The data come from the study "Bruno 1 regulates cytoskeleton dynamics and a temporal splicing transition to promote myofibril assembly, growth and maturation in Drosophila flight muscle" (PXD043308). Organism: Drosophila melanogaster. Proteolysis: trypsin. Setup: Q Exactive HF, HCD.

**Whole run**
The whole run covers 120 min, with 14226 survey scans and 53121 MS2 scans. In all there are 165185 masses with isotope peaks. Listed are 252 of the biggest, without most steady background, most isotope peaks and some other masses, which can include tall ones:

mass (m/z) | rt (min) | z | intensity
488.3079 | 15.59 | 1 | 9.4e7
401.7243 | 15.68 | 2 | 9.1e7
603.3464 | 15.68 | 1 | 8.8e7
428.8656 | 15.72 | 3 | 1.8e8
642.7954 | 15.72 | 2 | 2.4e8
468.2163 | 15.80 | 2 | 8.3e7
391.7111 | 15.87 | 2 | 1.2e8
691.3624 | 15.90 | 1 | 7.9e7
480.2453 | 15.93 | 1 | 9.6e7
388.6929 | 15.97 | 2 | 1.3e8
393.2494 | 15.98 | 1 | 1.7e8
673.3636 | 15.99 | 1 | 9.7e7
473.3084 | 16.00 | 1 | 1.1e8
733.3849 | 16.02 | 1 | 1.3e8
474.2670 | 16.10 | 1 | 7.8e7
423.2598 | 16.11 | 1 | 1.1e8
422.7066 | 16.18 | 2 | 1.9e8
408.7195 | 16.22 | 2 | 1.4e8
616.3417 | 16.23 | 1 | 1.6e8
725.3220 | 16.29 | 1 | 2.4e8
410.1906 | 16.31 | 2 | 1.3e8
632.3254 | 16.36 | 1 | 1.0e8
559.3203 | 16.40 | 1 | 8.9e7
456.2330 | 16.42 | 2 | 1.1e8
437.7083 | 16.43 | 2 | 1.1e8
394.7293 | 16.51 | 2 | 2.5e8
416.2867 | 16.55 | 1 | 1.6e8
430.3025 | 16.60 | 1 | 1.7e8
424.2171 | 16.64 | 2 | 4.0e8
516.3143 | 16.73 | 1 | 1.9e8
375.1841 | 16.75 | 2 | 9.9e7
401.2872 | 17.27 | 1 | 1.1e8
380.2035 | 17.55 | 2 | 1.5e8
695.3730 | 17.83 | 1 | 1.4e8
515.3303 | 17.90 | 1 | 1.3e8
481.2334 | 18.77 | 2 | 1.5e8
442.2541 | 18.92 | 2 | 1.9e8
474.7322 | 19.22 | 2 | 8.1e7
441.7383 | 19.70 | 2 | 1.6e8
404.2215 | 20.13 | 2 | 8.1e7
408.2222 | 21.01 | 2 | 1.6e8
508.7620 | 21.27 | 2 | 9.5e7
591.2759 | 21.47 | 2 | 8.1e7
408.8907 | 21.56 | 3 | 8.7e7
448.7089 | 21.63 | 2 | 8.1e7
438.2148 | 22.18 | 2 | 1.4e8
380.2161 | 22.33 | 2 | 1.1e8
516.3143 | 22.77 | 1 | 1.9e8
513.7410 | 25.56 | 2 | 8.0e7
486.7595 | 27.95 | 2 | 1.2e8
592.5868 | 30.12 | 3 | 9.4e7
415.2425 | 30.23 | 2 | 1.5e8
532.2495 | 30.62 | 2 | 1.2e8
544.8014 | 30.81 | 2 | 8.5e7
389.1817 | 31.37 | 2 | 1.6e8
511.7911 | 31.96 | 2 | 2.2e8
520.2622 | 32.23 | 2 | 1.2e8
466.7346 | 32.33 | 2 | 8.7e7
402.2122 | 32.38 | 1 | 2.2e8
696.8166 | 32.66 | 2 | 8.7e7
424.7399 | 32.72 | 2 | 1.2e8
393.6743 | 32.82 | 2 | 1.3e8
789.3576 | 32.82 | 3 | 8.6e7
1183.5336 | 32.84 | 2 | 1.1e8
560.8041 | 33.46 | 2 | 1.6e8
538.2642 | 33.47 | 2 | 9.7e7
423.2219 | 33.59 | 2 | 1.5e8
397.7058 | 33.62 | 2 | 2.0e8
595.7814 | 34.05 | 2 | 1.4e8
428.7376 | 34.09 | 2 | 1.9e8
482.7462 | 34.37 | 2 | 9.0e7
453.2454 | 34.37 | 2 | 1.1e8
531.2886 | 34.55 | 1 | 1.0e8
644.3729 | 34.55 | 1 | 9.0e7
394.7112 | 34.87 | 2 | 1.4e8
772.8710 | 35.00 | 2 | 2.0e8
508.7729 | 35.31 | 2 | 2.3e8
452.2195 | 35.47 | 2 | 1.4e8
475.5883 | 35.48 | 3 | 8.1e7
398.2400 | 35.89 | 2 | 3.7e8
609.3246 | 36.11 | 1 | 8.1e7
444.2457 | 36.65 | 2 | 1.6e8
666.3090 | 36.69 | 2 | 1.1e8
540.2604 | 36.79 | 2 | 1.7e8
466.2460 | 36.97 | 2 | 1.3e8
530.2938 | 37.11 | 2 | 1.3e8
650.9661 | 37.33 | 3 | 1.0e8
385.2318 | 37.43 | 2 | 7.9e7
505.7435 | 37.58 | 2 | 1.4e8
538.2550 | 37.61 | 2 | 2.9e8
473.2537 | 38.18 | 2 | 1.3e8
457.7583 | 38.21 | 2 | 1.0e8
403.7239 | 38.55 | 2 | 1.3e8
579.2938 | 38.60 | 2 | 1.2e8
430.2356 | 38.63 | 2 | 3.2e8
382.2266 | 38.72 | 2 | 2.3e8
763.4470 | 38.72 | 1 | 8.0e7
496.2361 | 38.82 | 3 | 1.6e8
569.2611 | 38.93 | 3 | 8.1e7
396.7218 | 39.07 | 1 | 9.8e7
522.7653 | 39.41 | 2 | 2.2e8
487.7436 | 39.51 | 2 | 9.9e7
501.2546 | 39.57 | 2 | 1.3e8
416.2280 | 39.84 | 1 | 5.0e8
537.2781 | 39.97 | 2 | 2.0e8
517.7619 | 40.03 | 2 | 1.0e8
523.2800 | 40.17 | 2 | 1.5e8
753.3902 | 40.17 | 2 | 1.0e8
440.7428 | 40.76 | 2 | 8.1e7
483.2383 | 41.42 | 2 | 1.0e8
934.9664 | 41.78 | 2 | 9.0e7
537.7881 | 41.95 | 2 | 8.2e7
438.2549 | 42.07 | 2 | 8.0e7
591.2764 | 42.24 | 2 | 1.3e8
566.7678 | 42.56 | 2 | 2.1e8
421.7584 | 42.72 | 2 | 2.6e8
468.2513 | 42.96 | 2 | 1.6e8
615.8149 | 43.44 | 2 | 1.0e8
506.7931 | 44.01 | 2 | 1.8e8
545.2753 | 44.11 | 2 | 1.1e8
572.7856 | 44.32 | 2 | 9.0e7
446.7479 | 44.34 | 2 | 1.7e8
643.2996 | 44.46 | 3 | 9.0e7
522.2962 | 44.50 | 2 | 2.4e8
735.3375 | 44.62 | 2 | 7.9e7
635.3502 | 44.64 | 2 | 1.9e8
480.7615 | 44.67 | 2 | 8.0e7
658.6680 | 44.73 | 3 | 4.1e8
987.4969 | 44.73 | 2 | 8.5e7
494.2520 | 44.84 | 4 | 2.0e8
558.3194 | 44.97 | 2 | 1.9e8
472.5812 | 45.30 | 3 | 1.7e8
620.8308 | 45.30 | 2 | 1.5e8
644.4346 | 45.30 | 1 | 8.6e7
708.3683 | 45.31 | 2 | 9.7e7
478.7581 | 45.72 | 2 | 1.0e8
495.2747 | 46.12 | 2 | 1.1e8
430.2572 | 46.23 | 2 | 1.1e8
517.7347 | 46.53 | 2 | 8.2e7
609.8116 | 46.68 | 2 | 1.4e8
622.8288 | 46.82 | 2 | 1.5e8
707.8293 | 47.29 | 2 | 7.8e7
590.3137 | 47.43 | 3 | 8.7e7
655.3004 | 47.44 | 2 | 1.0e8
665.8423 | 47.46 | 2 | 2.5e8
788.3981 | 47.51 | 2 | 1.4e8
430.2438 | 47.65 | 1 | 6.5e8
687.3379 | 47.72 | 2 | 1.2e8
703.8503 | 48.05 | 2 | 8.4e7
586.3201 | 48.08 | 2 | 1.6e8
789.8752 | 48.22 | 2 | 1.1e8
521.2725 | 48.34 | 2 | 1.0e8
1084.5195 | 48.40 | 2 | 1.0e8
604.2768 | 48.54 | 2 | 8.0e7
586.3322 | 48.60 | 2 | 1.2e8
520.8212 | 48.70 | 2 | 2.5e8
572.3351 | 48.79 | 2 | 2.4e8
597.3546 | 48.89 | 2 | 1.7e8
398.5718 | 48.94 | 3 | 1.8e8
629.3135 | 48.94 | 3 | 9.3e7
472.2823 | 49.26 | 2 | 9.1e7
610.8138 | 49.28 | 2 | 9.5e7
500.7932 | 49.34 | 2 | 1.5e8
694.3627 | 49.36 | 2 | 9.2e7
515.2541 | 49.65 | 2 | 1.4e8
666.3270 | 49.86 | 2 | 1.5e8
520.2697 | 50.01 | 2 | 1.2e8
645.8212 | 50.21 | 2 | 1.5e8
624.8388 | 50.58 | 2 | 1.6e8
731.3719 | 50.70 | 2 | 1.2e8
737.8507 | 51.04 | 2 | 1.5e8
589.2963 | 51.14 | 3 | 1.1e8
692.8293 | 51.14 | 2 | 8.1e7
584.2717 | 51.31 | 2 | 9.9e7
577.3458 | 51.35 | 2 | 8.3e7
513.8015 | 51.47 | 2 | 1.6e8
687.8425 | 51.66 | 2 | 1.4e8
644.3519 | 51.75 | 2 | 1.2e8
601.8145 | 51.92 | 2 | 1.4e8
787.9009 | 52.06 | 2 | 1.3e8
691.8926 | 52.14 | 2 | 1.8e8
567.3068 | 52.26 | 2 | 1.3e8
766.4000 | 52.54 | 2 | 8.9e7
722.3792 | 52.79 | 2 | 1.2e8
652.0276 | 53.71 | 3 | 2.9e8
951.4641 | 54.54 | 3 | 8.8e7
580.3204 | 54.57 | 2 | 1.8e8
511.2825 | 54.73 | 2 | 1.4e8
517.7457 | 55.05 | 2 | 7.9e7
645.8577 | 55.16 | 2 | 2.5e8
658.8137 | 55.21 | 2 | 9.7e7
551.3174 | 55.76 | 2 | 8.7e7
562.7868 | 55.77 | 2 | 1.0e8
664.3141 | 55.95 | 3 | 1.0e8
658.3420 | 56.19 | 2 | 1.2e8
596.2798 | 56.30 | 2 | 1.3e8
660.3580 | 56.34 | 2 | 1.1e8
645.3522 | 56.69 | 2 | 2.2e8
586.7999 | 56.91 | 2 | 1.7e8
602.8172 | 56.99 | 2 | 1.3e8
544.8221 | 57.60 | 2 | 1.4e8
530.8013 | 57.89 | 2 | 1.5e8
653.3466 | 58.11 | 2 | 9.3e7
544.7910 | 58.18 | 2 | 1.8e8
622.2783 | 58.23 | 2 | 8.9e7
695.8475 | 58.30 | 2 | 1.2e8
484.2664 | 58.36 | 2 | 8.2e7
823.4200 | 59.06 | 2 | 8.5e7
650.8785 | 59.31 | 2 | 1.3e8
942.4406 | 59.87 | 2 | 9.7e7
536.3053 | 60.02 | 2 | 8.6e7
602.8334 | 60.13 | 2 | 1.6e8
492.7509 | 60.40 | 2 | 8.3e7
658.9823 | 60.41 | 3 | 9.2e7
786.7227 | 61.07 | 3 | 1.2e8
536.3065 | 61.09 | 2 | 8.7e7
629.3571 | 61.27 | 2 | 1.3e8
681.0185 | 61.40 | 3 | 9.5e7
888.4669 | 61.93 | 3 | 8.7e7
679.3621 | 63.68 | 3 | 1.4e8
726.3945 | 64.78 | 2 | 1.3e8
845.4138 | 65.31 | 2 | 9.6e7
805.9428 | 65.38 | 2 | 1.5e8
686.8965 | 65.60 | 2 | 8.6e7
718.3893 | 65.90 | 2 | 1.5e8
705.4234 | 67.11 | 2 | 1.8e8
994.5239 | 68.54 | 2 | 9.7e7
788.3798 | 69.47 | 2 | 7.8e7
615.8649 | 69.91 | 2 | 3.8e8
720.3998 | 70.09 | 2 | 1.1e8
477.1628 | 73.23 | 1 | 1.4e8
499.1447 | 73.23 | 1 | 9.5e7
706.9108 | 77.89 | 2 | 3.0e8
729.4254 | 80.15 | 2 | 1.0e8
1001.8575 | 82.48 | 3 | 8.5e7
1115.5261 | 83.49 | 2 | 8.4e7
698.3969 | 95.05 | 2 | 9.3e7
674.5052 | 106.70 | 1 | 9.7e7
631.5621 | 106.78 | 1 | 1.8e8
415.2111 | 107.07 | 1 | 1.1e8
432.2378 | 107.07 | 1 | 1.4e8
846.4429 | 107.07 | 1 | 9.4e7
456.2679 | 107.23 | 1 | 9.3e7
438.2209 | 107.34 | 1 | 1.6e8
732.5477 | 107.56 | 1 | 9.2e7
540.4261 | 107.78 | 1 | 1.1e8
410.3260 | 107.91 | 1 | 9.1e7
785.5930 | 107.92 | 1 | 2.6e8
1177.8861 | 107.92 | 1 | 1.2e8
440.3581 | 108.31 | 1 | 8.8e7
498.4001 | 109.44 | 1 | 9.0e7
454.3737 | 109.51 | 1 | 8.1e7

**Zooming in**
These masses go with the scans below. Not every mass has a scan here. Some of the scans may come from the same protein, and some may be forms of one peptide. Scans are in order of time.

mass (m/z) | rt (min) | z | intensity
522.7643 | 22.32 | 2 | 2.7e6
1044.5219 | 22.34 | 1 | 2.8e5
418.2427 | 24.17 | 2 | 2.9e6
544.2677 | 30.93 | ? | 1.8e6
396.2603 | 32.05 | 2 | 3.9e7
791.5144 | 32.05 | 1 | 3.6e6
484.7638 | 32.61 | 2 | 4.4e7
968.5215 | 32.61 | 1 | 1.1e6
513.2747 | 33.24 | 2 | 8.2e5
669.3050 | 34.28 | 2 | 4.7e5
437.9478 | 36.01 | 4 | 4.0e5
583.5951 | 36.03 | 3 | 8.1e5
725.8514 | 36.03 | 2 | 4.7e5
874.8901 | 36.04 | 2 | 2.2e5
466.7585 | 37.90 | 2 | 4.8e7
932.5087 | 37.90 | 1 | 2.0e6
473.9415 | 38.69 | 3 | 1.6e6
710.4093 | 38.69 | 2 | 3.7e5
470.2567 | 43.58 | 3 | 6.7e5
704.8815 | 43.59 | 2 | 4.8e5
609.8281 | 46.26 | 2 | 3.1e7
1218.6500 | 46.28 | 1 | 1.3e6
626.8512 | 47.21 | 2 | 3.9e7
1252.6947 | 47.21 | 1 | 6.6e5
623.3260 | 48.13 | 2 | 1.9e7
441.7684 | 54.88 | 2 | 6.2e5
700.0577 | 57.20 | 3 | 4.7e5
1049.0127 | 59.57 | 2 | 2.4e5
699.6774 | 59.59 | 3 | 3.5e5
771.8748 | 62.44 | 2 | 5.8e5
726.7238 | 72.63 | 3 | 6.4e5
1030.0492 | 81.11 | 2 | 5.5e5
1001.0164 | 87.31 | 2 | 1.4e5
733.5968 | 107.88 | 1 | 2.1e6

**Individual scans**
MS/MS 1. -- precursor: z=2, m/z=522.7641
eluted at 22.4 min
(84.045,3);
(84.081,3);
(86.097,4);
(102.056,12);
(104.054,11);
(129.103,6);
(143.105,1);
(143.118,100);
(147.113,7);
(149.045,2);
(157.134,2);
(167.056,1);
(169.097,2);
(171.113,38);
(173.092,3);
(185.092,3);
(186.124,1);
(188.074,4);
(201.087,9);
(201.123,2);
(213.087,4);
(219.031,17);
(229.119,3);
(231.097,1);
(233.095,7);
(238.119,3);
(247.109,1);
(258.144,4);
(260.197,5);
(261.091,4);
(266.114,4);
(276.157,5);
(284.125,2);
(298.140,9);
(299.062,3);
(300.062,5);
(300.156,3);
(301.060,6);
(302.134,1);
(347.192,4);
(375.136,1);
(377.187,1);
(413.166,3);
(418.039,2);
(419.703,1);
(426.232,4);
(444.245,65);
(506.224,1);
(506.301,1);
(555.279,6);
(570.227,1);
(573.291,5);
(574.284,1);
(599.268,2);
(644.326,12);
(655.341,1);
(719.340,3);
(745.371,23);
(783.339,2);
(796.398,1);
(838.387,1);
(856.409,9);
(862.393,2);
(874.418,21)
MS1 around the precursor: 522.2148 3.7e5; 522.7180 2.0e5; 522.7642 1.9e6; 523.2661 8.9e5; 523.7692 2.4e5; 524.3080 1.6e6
ID: AVETAEPAEK (99%)
From: RH04334p (Vajk2, Q8SZM2)
Marked peaks:
84.045 imm(E-H2O)
84.081 imm(K-NH3)
102.056 imm(E)
129.103 y1-H2O
143.118 a2
147.113 y1
169.097 internal PA
171.113 b2
173.092 internal TA
201.087 internal AE
201.123 internal VE-CO
213.087 internal ET-H2O
229.119 internal VE
231.097 internal ET
258.144 y2-H2O
276.157 y2
284.125 internal ETA-H2O
298.140 internal AEP
300.156 b3
302.134 internal ETA
347.192 y3
426.232 y4-H2O
444.245 y4
555.279 y5-H2O
573.291 y5
644.326 y6
745.371 y7
856.409 y8-H2O
874.418 y8

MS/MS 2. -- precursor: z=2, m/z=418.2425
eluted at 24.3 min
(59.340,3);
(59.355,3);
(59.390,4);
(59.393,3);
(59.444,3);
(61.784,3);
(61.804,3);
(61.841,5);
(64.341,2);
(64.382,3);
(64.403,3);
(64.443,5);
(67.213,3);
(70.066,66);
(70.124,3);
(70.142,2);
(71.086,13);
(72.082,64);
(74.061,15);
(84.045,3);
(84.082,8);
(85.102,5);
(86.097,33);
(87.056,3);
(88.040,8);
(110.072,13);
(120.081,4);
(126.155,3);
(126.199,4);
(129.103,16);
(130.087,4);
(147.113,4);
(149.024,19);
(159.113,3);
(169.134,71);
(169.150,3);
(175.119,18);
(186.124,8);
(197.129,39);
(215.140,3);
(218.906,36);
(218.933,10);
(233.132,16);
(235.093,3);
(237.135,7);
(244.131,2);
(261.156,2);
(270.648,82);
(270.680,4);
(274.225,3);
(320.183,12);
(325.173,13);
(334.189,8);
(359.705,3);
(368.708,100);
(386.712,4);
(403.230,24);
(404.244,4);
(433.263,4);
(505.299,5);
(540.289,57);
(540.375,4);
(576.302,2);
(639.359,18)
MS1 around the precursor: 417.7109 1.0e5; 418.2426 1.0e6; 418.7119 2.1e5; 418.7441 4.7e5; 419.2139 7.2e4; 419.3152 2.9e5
ID: VPVHVER (95%)
From: RH04334p (Vajk2, Q8SZM2)
Marked peaks:
70.066 imm(P)
72.082 imm(V)
84.045 imm(E-H2O)
110.072 imm(H)
169.134 a2
175.119 y1
197.129 b2
237.135 internal VH
270.648 y4^2+
320.183 y5^2+
334.189 internal PVH
359.705 y6-H2O^2+
368.708 y6^2+
403.230 y3
540.289 y4
639.359 y5

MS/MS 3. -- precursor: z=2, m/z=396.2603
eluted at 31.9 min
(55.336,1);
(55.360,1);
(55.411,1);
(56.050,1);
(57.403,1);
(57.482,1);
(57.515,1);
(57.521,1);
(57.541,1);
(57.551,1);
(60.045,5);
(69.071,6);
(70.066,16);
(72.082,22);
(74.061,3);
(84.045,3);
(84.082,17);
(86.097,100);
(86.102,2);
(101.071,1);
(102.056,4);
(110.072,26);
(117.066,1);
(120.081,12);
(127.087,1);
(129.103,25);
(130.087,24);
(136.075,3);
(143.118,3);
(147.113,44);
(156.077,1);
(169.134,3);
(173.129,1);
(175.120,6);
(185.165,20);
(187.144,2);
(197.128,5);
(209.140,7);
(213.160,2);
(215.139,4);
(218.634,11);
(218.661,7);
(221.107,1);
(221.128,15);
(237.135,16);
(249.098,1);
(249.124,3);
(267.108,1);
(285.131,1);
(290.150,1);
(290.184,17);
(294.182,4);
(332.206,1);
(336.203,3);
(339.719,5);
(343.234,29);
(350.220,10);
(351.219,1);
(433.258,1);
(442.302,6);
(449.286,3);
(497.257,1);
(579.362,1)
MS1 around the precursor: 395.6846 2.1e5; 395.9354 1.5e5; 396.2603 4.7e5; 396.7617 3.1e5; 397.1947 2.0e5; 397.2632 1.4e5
ID: IVHVPVK (98%)
From: RH04334p (Vajk2, Q8SZM2)
Marked peaks:
70.066 imm(P)
72.082 imm(V)
84.082 imm(K-NH3)
86.097 imm(L/I)
110.072 imm(H)
129.103 y1-H2O
130.087 y1-NH3
147.113 y1
169.134 internal VP-CO
185.165 a2
197.128 internal VP
209.140 internal VH-CO
213.160 b2
237.135 internal VH
290.184 y5^2+
332.206 b3-H2O
336.203 internal VHV
339.719 y6^2+
343.234 y3
350.220 b3
433.258 internal VHVP
442.302 y4
449.286 b4
579.362 y5

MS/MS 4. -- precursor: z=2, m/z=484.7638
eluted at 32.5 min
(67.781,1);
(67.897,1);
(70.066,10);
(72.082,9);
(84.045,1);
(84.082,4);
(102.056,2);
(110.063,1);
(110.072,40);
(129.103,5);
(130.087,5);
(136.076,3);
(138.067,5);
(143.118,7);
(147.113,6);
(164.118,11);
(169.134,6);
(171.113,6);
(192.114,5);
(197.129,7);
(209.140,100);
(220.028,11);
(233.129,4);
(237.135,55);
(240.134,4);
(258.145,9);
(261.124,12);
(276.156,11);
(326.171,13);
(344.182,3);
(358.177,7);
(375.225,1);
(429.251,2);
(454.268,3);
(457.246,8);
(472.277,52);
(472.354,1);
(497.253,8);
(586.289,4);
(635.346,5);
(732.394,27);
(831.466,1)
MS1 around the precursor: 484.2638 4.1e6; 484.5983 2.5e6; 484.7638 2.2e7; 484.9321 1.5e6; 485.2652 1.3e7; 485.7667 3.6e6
ID: HVPYPVEK (99%)
From: RH04334p (Vajk2, Q8SZM2)
Marked peaks:
70.066 imm(P)
72.082 imm(V)
84.045 imm(E-H2O)
84.082 imm(K-NH3)
102.056 imm(E)
110.072 imm(H)
129.103 y1-H2O
130.087 y1-NH3
136.076 imm(Y)
147.113 y1
169.134 internal VP-CO
197.129 internal VP
209.140 a2
233.129 internal PY-CO
237.135 b2
258.145 y2-H2O
261.124 internal PY
276.156 y2
326.171 internal PVE
358.177 internal PYP
375.225 y3
454.268 y4-H2O
457.246 internal VPYP
472.277 y4
497.253 b4
586.289 internal PYPVE
635.346 y5
732.394 y6
831.466 y7

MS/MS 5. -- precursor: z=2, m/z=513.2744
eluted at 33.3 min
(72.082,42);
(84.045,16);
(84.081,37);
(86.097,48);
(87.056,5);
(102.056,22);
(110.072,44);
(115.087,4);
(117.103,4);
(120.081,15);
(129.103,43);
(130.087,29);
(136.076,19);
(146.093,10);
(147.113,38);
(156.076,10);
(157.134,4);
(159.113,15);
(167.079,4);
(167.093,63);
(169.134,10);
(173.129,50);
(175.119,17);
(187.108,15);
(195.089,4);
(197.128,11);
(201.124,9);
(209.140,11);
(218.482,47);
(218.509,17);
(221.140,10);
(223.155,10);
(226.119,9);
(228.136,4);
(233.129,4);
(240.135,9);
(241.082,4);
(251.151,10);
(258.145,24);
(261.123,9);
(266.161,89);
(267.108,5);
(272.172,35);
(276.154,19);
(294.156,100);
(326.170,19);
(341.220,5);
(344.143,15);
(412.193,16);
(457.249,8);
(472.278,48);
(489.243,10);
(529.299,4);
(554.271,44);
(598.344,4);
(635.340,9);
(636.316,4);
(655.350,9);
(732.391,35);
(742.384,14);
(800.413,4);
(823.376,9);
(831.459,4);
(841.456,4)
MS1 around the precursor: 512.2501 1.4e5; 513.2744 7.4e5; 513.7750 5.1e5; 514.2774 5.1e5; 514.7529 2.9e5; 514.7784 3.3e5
Compared with scan 4, this peptide measures about 57.02 Da heavier. Recurring here: scan 4's y1, y2, y4, y5, y6 and y7. Shifted by that mass: that scan's b2 to 294.156, b4 to 554.271.
ID: H(cam)VPYPVEK (50%); else (cam)-HVPYPVEK (40%)
Too few site-determining ions to place the modification firmly.
From: RH04334p (Vajk2, Q8SZM2)
Marked peaks (top candidate):
72.082 imm(V)
84.045 imm(E-H2O)
84.081 imm(K-NH3)
102.056 imm(E)
110.072 imm(H)
129.103 y1-H2O
130.087 y1-NH3
136.076 imm(Y)
147.113 y1
167.093 a1
169.134 internal VP-CO
197.128 internal VP
233.129 internal PY-CO
258.145 y2-H2O
261.123 internal PY
266.161 a2
276.154 y2
294.156 b2
326.170 b5^2+
472.278 y4
554.271 b4
635.340 y5
732.391 y6
831.459 y7

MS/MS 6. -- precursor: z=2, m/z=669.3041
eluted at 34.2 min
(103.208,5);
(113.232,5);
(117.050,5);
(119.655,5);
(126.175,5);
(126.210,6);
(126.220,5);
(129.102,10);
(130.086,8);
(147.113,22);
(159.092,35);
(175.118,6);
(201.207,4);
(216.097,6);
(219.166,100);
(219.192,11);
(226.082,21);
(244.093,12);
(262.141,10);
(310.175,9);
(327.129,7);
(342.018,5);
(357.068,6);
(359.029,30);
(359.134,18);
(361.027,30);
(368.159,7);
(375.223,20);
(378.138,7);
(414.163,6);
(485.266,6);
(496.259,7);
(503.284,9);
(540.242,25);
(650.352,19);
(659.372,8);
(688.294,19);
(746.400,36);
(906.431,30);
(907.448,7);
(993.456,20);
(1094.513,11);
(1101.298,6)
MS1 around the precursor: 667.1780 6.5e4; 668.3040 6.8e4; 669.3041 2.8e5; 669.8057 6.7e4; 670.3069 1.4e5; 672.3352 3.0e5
ID: ENTSC(cam)SGVQLDK (99%)
From: WD repeat-containing protein 26 homolog (CG7611, Q7K0L4)
Marked peaks:
129.102 y1-H2O
130.086 y1-NH3
147.113 y1
216.097 a2
226.082 b2-H2O
244.093 b2
262.141 y2
327.129 b3-H2O
375.223 y3
414.163 b4-H2O
485.266 y4-H2O
503.284 y4
659.372 y6
746.400 y7
906.431 y8
993.456 y9
1094.513 y10

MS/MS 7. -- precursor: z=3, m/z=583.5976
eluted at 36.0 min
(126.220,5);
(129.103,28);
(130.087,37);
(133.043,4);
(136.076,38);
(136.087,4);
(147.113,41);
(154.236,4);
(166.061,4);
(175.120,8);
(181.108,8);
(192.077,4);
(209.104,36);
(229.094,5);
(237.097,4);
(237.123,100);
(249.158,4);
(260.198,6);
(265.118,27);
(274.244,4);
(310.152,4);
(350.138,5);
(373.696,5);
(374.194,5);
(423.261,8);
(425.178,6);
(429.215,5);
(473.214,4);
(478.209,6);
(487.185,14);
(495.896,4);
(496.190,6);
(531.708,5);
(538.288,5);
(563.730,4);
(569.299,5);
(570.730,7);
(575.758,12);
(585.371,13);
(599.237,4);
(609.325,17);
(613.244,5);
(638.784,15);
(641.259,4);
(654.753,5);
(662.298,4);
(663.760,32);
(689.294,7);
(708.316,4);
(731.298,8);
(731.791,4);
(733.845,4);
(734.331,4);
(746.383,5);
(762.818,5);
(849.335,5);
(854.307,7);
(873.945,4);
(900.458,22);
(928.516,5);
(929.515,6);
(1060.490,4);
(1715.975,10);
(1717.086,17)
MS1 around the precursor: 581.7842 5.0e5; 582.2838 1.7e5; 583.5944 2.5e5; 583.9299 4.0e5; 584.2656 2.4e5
ID: TYAHTDC(cam)PGHADYIK (99%)
From: Elongation factor Tu, mitochondrial (mEFTu2, Q7K3V6)
Marked peaks:
129.103 y1-H2O
130.087 y1-NH3
133.043 imm(C(cam))
136.076 imm(Y)
147.113 y1
181.108 internal AH-CO
209.104 internal AH
237.123 a2
260.198 y2
265.118 b2
310.152 internal AHT
373.696 y6^2+
423.261 y3
425.178 internal AHTD
473.214 b4
478.209 internal PGHAD
538.288 y4
570.730 b10^2+
609.325 y5
638.784 y11^2+
654.753 b12-H2O^2+
663.760 b12^2+
689.294 b6
746.383 y6
900.458 y8
1060.490 y9

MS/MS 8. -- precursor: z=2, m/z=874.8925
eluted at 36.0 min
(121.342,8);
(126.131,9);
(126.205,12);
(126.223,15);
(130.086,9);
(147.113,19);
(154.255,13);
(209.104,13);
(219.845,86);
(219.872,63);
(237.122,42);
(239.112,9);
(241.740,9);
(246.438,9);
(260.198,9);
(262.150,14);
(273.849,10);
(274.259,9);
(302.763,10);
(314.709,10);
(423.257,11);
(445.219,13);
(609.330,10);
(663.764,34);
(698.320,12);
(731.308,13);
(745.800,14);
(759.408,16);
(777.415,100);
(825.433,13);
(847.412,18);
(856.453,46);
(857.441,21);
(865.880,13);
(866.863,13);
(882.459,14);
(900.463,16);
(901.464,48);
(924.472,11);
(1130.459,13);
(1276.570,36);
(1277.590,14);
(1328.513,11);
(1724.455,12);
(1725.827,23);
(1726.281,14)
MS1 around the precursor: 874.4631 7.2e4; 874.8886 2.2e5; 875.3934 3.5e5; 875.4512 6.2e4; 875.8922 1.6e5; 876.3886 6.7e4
Same neutral mass as scan 7, at another charge and at about the same time. The peaks in common include scan 7's b12^2+, y1, y2, y3, y5 and y8.
ID: TYAHTDC(cam)PGHADYIK (90%)
From: Elongation factor Tu, mitochondrial (mEFTu2, Q7K3V6)
Marked peaks:
130.086 y1-NH3
147.113 y1
237.122 a2
260.198 y2
423.257 y3
609.330 y5
663.764 b12^2+
698.320 y12-H2O^2+
865.880 precursor-H2O^2+
882.459 y8-H2O
900.463 y8
1276.570 y11

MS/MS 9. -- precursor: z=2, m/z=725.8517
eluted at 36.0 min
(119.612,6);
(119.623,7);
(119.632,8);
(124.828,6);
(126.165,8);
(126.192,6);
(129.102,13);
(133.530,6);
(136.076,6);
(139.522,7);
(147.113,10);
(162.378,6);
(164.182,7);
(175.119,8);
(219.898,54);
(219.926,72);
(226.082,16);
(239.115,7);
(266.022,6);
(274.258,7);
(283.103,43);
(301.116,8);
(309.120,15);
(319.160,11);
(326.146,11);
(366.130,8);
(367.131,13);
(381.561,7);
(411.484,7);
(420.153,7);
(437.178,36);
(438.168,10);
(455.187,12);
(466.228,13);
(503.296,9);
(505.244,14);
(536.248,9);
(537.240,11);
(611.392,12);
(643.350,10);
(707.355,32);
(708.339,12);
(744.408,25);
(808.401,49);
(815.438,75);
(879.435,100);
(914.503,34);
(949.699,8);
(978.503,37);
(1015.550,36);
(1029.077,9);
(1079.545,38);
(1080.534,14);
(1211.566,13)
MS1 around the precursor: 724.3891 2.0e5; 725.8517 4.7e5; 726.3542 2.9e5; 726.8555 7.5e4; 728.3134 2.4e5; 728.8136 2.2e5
ID: ENGATVATGM(ox)VTQR (99%)
From: Elongation factor Tu, mitochondrial (mEFTu2, Q7K3V6)
Marked peaks:
175.119 y1
226.082 b2-H2O
283.103 b3-H2O
301.116 b3
455.187 b5-H2O
503.296 y4
643.350 y6-CH4SO
707.355 y6
808.401 y7
815.438 y8-CH4SO
879.435 y8
914.503 y9-CH4SO
978.503 y9
1015.550 y10-CH4SO
1079.545 y10

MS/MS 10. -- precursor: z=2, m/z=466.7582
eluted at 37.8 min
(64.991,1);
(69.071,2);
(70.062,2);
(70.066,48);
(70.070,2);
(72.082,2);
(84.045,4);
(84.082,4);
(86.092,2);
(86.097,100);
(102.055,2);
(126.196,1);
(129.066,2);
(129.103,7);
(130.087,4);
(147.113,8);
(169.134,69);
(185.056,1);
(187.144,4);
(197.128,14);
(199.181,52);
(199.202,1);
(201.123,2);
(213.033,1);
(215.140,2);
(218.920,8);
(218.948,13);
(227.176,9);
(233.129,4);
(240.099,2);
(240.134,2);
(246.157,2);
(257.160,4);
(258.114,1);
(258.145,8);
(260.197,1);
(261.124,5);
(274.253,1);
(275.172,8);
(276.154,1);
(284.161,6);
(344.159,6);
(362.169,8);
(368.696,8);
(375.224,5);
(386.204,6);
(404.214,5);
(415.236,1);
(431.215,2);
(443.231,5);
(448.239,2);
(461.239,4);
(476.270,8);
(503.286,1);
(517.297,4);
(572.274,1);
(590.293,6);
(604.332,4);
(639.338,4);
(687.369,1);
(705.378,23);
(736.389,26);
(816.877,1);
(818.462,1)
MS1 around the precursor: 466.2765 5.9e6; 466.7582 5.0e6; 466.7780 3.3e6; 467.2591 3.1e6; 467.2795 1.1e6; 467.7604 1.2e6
ID: PVPYTVEK (99%)
From: RH04334p (Vajk2, Q8SZM2)
Marked peaks:
70.066 imm(P)
72.082 imm(V)
84.045 imm(E-H2O)
84.082 imm(K-NH3)
102.055 imm(E)
129.103 y1-H2O
130.087 y1-NH3
147.113 y1
169.134 a2
197.128 b2
258.145 y2-H2O
276.154 y2
344.159 internal PYT-H2O
362.169 internal PYT
368.696 y6^2+
375.224 y3
461.239 internal VPYT
476.270 y4
639.338 y5
736.389 y6

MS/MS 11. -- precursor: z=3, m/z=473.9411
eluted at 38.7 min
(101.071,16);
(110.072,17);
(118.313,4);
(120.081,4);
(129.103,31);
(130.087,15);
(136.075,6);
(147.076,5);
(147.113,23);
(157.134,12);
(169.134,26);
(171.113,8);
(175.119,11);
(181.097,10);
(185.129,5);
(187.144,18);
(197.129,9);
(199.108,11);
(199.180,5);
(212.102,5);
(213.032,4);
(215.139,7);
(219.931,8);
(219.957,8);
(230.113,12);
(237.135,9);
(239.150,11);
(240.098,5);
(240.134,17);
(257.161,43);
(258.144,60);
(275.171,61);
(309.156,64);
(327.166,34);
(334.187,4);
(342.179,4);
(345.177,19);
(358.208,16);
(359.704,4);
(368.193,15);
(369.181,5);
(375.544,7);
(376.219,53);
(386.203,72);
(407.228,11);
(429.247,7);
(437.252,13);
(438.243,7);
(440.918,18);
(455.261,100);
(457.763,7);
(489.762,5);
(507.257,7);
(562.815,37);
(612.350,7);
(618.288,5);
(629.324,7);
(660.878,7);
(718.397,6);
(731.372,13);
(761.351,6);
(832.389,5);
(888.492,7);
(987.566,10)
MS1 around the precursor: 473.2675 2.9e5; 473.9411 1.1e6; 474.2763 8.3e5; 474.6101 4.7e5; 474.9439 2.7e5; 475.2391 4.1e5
Against scan 2, the neutral mass is about 584.33 Da heavier. Recurring here: scan 2's b2. Shifted by that mass, divided by the ion's charge: that scan's y3 to 987.566 (y8 here), y4^2+ to 562.815 (y9^2+ here), y5^2+ to 612.350 (y10^2+ here), y6^2+ to 660.878 (y11^2+ here).
ID: VPVHVERPVPYK (99%)
From: RH04334p (Vajk2, Q8SZM2)
Marked peaks:
110.072 imm(H)
129.103 y1-H2O
130.087 y1-NH3
136.075 imm(Y)
147.076 y2-NH3^2+
147.113 y1
169.134 a2
197.129 b2
375.544 y9^3+
407.228 y3
440.918 y11^3+
457.763 b8^2+
562.815 y9^2+
612.350 y10^2+
660.878 y11^2+
888.492 y7
987.566 y8

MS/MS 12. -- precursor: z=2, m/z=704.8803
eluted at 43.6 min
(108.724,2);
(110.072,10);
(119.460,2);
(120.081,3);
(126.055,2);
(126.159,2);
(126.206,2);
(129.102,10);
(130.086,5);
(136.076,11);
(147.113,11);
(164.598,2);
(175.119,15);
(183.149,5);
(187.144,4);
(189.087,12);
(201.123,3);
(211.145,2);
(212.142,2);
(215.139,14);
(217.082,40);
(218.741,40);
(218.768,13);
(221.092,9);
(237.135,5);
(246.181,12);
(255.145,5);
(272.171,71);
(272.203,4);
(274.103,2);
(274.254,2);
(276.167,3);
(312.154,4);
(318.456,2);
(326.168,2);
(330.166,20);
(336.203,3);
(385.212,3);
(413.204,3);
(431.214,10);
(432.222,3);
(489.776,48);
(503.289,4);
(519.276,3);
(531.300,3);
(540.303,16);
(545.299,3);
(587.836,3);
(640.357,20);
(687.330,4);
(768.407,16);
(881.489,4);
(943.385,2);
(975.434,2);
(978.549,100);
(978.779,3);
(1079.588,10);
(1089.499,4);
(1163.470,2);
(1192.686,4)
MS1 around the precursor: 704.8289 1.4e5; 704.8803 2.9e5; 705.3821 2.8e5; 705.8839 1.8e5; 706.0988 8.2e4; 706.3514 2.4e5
ID: SELTPLQHNITR (99%)
From: WD repeat-containing protein 26 homolog (CG7611, Q7K0L4)
Marked peaks:
110.072 imm(H)
175.119 y1
183.149 internal PL-CO
187.144 internal LT-CO
189.087 a2
211.145 internal PL
215.139 internal LT
217.082 b2
276.167 y2
312.154 b3-H2O
330.166 b3
413.204 b4-H2O
431.214 b4
489.776 y8^2+
503.289 y4
531.300 y9-H2O^2+
540.303 y9^2+
587.836 y10-H2O^2+
640.357 y5
768.407 y6
881.489 y7
978.549 y8
1079.588 y9
1192.686 y10

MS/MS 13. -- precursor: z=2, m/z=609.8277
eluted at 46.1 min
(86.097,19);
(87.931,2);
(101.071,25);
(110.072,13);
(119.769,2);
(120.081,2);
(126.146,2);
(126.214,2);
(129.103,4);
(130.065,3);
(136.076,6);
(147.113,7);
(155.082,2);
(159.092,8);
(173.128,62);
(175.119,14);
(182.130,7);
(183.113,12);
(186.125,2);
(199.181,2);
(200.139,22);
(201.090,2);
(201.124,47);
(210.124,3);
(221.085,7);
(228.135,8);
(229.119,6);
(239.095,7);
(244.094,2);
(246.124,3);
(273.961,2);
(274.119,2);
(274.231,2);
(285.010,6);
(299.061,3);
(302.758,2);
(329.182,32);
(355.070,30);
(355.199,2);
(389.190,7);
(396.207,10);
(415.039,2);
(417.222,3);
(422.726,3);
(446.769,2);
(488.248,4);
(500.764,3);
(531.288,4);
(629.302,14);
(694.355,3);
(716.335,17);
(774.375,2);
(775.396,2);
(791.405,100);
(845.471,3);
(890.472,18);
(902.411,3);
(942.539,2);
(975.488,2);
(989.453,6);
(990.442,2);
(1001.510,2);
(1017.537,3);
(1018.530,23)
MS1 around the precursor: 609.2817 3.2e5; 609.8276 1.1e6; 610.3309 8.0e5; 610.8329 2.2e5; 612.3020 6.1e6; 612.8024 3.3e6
ID: TVQVPYQVER (99%)
From: RH04334p (Vajk2, Q8SZM2)
Marked peaks:
101.071 imm(Q)
136.076 imm(Y)
173.128 a2
175.119 y1
183.113 b2-H2O
200.139 internal VQ-CO
201.124 b2
228.135 internal VQ
229.119 internal VE
329.182 b3
396.207 y6^2+
488.248 internal QVPY
500.764 y8-H2O^2+
531.288 y4
694.355 y5
774.375 y6-NH3
791.405 y6
890.472 y7
1001.510 y8-NH3
1018.530 y8

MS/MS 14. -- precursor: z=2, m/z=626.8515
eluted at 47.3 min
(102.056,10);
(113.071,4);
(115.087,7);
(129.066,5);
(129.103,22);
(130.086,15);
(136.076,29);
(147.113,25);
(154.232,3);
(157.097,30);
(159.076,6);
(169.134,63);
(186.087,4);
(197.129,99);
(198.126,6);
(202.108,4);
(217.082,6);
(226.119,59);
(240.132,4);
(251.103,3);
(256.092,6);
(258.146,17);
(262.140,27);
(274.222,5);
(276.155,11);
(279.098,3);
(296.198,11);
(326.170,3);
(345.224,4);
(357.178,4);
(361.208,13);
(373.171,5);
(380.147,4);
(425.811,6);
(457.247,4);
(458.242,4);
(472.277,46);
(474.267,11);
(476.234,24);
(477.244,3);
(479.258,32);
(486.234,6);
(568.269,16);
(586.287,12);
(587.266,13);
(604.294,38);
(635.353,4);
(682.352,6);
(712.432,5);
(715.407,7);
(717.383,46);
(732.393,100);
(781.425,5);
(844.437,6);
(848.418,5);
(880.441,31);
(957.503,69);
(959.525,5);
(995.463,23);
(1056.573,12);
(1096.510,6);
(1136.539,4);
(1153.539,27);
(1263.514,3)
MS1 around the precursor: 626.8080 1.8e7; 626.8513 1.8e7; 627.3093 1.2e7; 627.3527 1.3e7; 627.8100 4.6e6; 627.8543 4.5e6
ID: VPVPQPYPVEK (99%)
From: RH04334p (Vajk2, Q8SZM2)
Marked peaks:
102.056 imm(E)
129.103 y1-H2O
130.086 y1-NH3
136.076 imm(Y)
147.113 y1
169.134 a2
197.129 b2
226.119 internal PQ
258.146 y2-H2O
276.155 y2
296.198 b3
326.170 internal PVE
457.247 internal PYPV
472.277 y4
479.258 y8^2+
486.234 internal PQPY
586.287 internal PYPVE
682.352 internal PVPQPY
732.393 y6
781.425 b7
957.503 y8
1056.573 y9
Probably co-isolated: VGTDYIQDVDK (2+, m/z 626.81): b2 157.097, y2 262.140, y3 361.208, b4 373.171, y4 476.234, y5 604.294, y6 717.383, y7 880.441, y8 995.463, y9 1096.510, y10 1153.539

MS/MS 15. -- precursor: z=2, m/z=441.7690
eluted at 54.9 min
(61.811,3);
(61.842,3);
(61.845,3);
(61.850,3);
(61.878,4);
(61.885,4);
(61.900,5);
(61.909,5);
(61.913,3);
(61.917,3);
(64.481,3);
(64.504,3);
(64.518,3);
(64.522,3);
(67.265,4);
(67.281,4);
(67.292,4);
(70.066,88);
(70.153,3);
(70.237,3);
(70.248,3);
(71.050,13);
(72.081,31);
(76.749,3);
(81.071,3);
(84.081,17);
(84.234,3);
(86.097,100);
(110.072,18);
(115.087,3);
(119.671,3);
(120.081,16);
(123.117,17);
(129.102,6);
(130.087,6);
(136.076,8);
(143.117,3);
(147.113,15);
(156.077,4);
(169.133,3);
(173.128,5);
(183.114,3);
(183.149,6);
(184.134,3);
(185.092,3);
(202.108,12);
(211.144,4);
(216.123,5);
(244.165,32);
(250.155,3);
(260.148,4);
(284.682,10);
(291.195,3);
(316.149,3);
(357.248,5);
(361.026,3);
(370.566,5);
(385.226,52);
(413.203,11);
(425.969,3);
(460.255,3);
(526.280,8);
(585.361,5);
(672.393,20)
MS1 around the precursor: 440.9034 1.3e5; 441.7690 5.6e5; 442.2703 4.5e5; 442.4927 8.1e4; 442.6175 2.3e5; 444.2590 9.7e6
ID: LPSLDLPK (99%)
From: Elongation factor Tu, mitochondrial (mEFTu2, Q7K3V6)
Marked peaks:
70.066 imm(P)
84.081 imm(K-NH3)
86.097 imm(L/I)
129.102 y1-H2O
130.087 y1-NH3
147.113 y1
183.149 a2
185.092 internal PS
211.144 b2
244.165 y2
316.149 internal SLD
357.248 y3
385.226 y7^2+
413.203 internal PSLD
526.280 b5
585.361 y5
672.393 y6

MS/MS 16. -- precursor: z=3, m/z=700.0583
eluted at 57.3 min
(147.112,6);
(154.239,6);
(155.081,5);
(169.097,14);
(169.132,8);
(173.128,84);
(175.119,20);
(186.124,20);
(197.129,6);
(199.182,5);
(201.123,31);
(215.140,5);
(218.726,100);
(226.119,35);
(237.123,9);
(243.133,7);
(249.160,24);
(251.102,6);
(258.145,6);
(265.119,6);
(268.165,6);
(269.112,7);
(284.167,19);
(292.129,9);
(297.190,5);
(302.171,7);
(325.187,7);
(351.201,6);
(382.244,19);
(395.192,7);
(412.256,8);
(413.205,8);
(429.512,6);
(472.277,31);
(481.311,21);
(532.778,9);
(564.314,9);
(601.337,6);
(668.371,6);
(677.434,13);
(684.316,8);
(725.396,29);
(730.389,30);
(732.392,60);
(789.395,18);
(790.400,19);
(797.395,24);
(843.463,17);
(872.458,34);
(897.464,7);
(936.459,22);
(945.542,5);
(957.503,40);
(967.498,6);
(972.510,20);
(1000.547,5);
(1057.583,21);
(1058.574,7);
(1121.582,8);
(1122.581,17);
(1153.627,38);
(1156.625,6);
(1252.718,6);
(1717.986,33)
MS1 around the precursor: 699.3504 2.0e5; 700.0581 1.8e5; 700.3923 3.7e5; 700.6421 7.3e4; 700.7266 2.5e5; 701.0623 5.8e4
ID: unknown

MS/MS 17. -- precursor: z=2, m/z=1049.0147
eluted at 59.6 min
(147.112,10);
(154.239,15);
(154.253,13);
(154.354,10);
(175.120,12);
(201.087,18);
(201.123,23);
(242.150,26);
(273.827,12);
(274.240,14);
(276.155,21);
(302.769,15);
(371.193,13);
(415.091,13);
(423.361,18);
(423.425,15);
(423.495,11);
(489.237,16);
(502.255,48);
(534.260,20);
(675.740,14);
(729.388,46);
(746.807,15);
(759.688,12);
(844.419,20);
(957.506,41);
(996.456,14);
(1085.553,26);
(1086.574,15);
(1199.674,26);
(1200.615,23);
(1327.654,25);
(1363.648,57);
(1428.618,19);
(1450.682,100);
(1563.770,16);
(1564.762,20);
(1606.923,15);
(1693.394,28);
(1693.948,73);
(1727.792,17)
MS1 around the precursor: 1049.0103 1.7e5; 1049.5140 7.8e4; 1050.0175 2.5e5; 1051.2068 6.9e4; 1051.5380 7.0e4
ID: GLAEYLSYDQIDRAPEEK (99%)
From: Elongation factor Tu, mitochondrial (mEFTu2, Q7K3V6)
Marked peaks:
147.112 y1
201.087 internal AE
201.123 internal LS
242.150 b3
276.155 y2
371.193 b4
502.255 y4
534.260 b5
729.388 y6
844.419 y7
957.506 y8
1085.553 y9
1363.648 y11
1450.682 y12
1563.770 y13
1564.762 y13 13C

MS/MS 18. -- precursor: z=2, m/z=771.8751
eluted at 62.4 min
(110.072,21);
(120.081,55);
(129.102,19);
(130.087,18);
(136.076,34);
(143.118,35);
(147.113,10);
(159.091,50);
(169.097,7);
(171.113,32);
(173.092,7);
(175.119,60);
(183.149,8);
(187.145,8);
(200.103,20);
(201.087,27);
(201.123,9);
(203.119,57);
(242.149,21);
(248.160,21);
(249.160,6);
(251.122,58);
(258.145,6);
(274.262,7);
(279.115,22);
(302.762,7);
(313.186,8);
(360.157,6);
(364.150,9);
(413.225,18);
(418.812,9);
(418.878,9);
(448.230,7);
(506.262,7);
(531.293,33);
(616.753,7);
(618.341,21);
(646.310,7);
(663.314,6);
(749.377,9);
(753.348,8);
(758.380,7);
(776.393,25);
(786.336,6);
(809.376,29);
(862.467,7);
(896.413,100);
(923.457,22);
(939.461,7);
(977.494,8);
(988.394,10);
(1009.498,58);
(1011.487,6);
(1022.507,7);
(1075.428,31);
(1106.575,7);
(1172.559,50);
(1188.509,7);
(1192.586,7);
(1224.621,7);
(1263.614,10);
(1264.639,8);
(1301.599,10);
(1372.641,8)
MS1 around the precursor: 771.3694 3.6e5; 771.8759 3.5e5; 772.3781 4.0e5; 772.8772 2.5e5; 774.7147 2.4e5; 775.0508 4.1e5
Against scan 17, this peptide measures about 554.28 Da lighter. Recurring here: that scan's b3. Moved by the same mass: scan 17's y11 to 809.376 (y6 here), y12 to 896.413 (y7 here), y13 to 1009.498 (y8 here).
ID: GLAEYLSYDQIDR (99%)
From: Elongation factor Tu, mitochondrial (mEFTu2, Q7K3V6)
Marked peaks:
136.076 imm(Y)
143.118 a2
171.113 b2
175.119 y1
242.149 b3
364.150 internal AEY
531.293 y4
646.310 y5
809.376 y6
896.413 y7
1009.498 y8
1172.559 y9
1301.599 y10
1372.641 y11

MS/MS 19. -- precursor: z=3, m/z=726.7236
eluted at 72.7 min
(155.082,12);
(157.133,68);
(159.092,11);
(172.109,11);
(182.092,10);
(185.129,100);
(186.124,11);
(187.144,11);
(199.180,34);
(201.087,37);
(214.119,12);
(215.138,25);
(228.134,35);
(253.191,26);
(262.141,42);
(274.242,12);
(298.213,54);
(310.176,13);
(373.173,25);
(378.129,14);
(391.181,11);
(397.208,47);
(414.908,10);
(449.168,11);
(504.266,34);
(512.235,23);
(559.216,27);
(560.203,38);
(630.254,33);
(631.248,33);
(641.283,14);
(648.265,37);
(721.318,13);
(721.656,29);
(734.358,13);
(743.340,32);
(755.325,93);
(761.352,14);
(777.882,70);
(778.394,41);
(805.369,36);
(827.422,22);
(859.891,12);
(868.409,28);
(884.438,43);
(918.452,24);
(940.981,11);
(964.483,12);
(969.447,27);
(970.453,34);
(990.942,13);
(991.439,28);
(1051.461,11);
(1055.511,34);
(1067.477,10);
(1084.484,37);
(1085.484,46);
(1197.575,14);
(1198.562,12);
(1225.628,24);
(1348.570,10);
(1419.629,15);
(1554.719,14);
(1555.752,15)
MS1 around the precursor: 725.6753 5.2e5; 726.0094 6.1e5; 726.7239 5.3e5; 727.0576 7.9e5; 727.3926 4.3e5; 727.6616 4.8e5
ID: LALLNVSNQGLHLWDIEDK (99%)
From: WD repeat-containing protein 26 homolog (CG7611, Q7K0L4)
Marked peaks:
157.133 a2
159.092 imm(W)
185.129 b2
262.141 y2
298.213 b3
373.173 y3-H2O
391.181 y3
504.266 y4
734.358 y12^2+
777.882 y13^2+
805.369 y6
827.422 y14^2+
884.438 y15^2+
918.452 y7
940.981 y16^2+
1055.511 y8
1225.628 y10

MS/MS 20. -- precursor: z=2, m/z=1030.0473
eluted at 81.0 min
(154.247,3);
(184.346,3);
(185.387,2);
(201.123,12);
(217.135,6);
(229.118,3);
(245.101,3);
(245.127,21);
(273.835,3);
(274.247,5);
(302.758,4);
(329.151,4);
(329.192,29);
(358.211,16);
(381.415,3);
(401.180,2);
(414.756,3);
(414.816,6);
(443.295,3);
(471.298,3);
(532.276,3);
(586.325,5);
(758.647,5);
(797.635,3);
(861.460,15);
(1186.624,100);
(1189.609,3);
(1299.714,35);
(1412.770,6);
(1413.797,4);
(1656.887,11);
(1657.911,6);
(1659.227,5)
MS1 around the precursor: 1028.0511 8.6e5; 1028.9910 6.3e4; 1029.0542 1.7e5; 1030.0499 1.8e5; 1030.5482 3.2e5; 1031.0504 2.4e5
ID: DISSPFILPIDNAFTVPGR (90%)
From: Elongation factor Tu, mitochondrial (mEFTu2, Q7K3V6)
Marked peaks:
201.123 a2
217.135 internal PF-CO
229.118 b2
245.127 internal PF
329.192 y3
358.211 internal PFI
471.298 internal PFIL
861.460 y8
1186.624 y11
1299.714 y12
1412.770 y13
1656.887 y15

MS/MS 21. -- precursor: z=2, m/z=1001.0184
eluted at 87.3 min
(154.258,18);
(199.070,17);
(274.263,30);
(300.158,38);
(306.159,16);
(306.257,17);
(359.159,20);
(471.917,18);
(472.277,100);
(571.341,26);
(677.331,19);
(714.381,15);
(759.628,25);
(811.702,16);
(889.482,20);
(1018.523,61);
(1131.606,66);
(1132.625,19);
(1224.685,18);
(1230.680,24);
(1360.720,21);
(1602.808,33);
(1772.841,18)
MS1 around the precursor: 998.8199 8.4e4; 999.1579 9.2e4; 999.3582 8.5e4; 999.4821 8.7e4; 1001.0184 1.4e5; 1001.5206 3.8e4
ID: ADLVDQEVLELVEIEMR (99%)
From: Elongation factor Tu, mitochondrial (mEFTu2, Q7K3V6)
Marked peaks:
300.158 b3
306.159 y2
677.331 y5
889.482 y7
1018.523 y8
1131.606 y9
1230.680 y10
1602.808 y13

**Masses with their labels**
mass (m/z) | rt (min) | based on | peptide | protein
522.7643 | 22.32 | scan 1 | AVETAEPAEK | Vajk2
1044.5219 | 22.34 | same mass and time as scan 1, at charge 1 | AVETAEPAEK | Vajk2
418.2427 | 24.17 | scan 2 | VPVHVER | Vajk2
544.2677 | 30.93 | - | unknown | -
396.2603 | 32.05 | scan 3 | IVHVPVK | Vajk2
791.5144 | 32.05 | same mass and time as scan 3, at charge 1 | IVHVPVK | Vajk2
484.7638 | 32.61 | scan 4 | HVPYPVEK | Vajk2
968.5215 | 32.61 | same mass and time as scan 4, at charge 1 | HVPYPVEK | Vajk2
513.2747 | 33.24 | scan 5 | H(cam)VPYPVEK (site uncertain) | Vajk2
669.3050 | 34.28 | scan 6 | ENTSC(cam)SGVQLDK | CG7611
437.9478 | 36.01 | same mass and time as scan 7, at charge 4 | TYAHTDC(cam)PGHADYIK | mEFTu2
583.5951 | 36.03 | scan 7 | TYAHTDC(cam)PGHADYIK | mEFTu2
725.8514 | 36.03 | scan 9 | ENGATVATGM(ox)VTQR | mEFTu2
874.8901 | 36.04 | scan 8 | TYAHTDC(cam)PGHADYIK | mEFTu2
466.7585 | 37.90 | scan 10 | PVPYTVEK | Vajk2
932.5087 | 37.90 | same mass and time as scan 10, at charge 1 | PVPYTVEK | Vajk2
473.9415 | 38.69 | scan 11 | VPVHVERPVPYK | Vajk2
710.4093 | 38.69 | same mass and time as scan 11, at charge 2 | VPVHVERPVPYK | Vajk2
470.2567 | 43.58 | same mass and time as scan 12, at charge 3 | SELTPLQHNITR | CG7611
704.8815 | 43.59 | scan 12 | SELTPLQHNITR | CG7611
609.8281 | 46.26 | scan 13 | TVQVPYQVER | Vajk2
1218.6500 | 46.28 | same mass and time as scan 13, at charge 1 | TVQVPYQVER | Vajk2
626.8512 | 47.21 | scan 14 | VPVPQPYPVEK | Vajk2
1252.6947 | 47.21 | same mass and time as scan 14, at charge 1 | VPVPQPYPVEK | Vajk2
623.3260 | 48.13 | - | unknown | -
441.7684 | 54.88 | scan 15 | LPSLDLPK | mEFTu2
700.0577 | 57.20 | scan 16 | unknown | -
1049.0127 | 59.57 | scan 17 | GLAEYLSYDQIDRAPEEK | mEFTu2
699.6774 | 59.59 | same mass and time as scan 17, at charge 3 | GLAEYLSYDQIDRAPEEK | mEFTu2
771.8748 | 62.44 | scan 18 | GLAEYLSYDQIDR | mEFTu2
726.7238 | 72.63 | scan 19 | LALLNVSNQGLHLWDIEDK | CG7611
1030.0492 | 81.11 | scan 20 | DISSPFILPIDNAFTVPGR | mEFTu2
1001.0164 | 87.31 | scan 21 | ADLVDQEVLELVEIEMR | mEFTu2
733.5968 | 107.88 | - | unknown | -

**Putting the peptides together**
- Scans 1, 2, 3, 4, 5, 10, 11, 13 and 14: 8 peptides of RH04334p (Vajk2, Q8SZM2). These scans cover residues 27-36, 89-106, 114-131, 177-184 and 190-201 of its 270 residues.
- Scans 6, 12 and 19: 3 peptides of WD repeat-containing protein 26 homolog (CG7611, Q7K0L4). These scans cover residues 84-95, 197-208 and 501-519 of its 630 residues.
- Scans 7, 8, 9, 15, 17, 18, 20 and 21: 7 peptides of Elongation factor Tu, mitochondrial (mEFTu2, Q7K3V6). These scans cover residues 85-102, 121-135, 183-199, 252-270 and 425-446 of its 456 residues.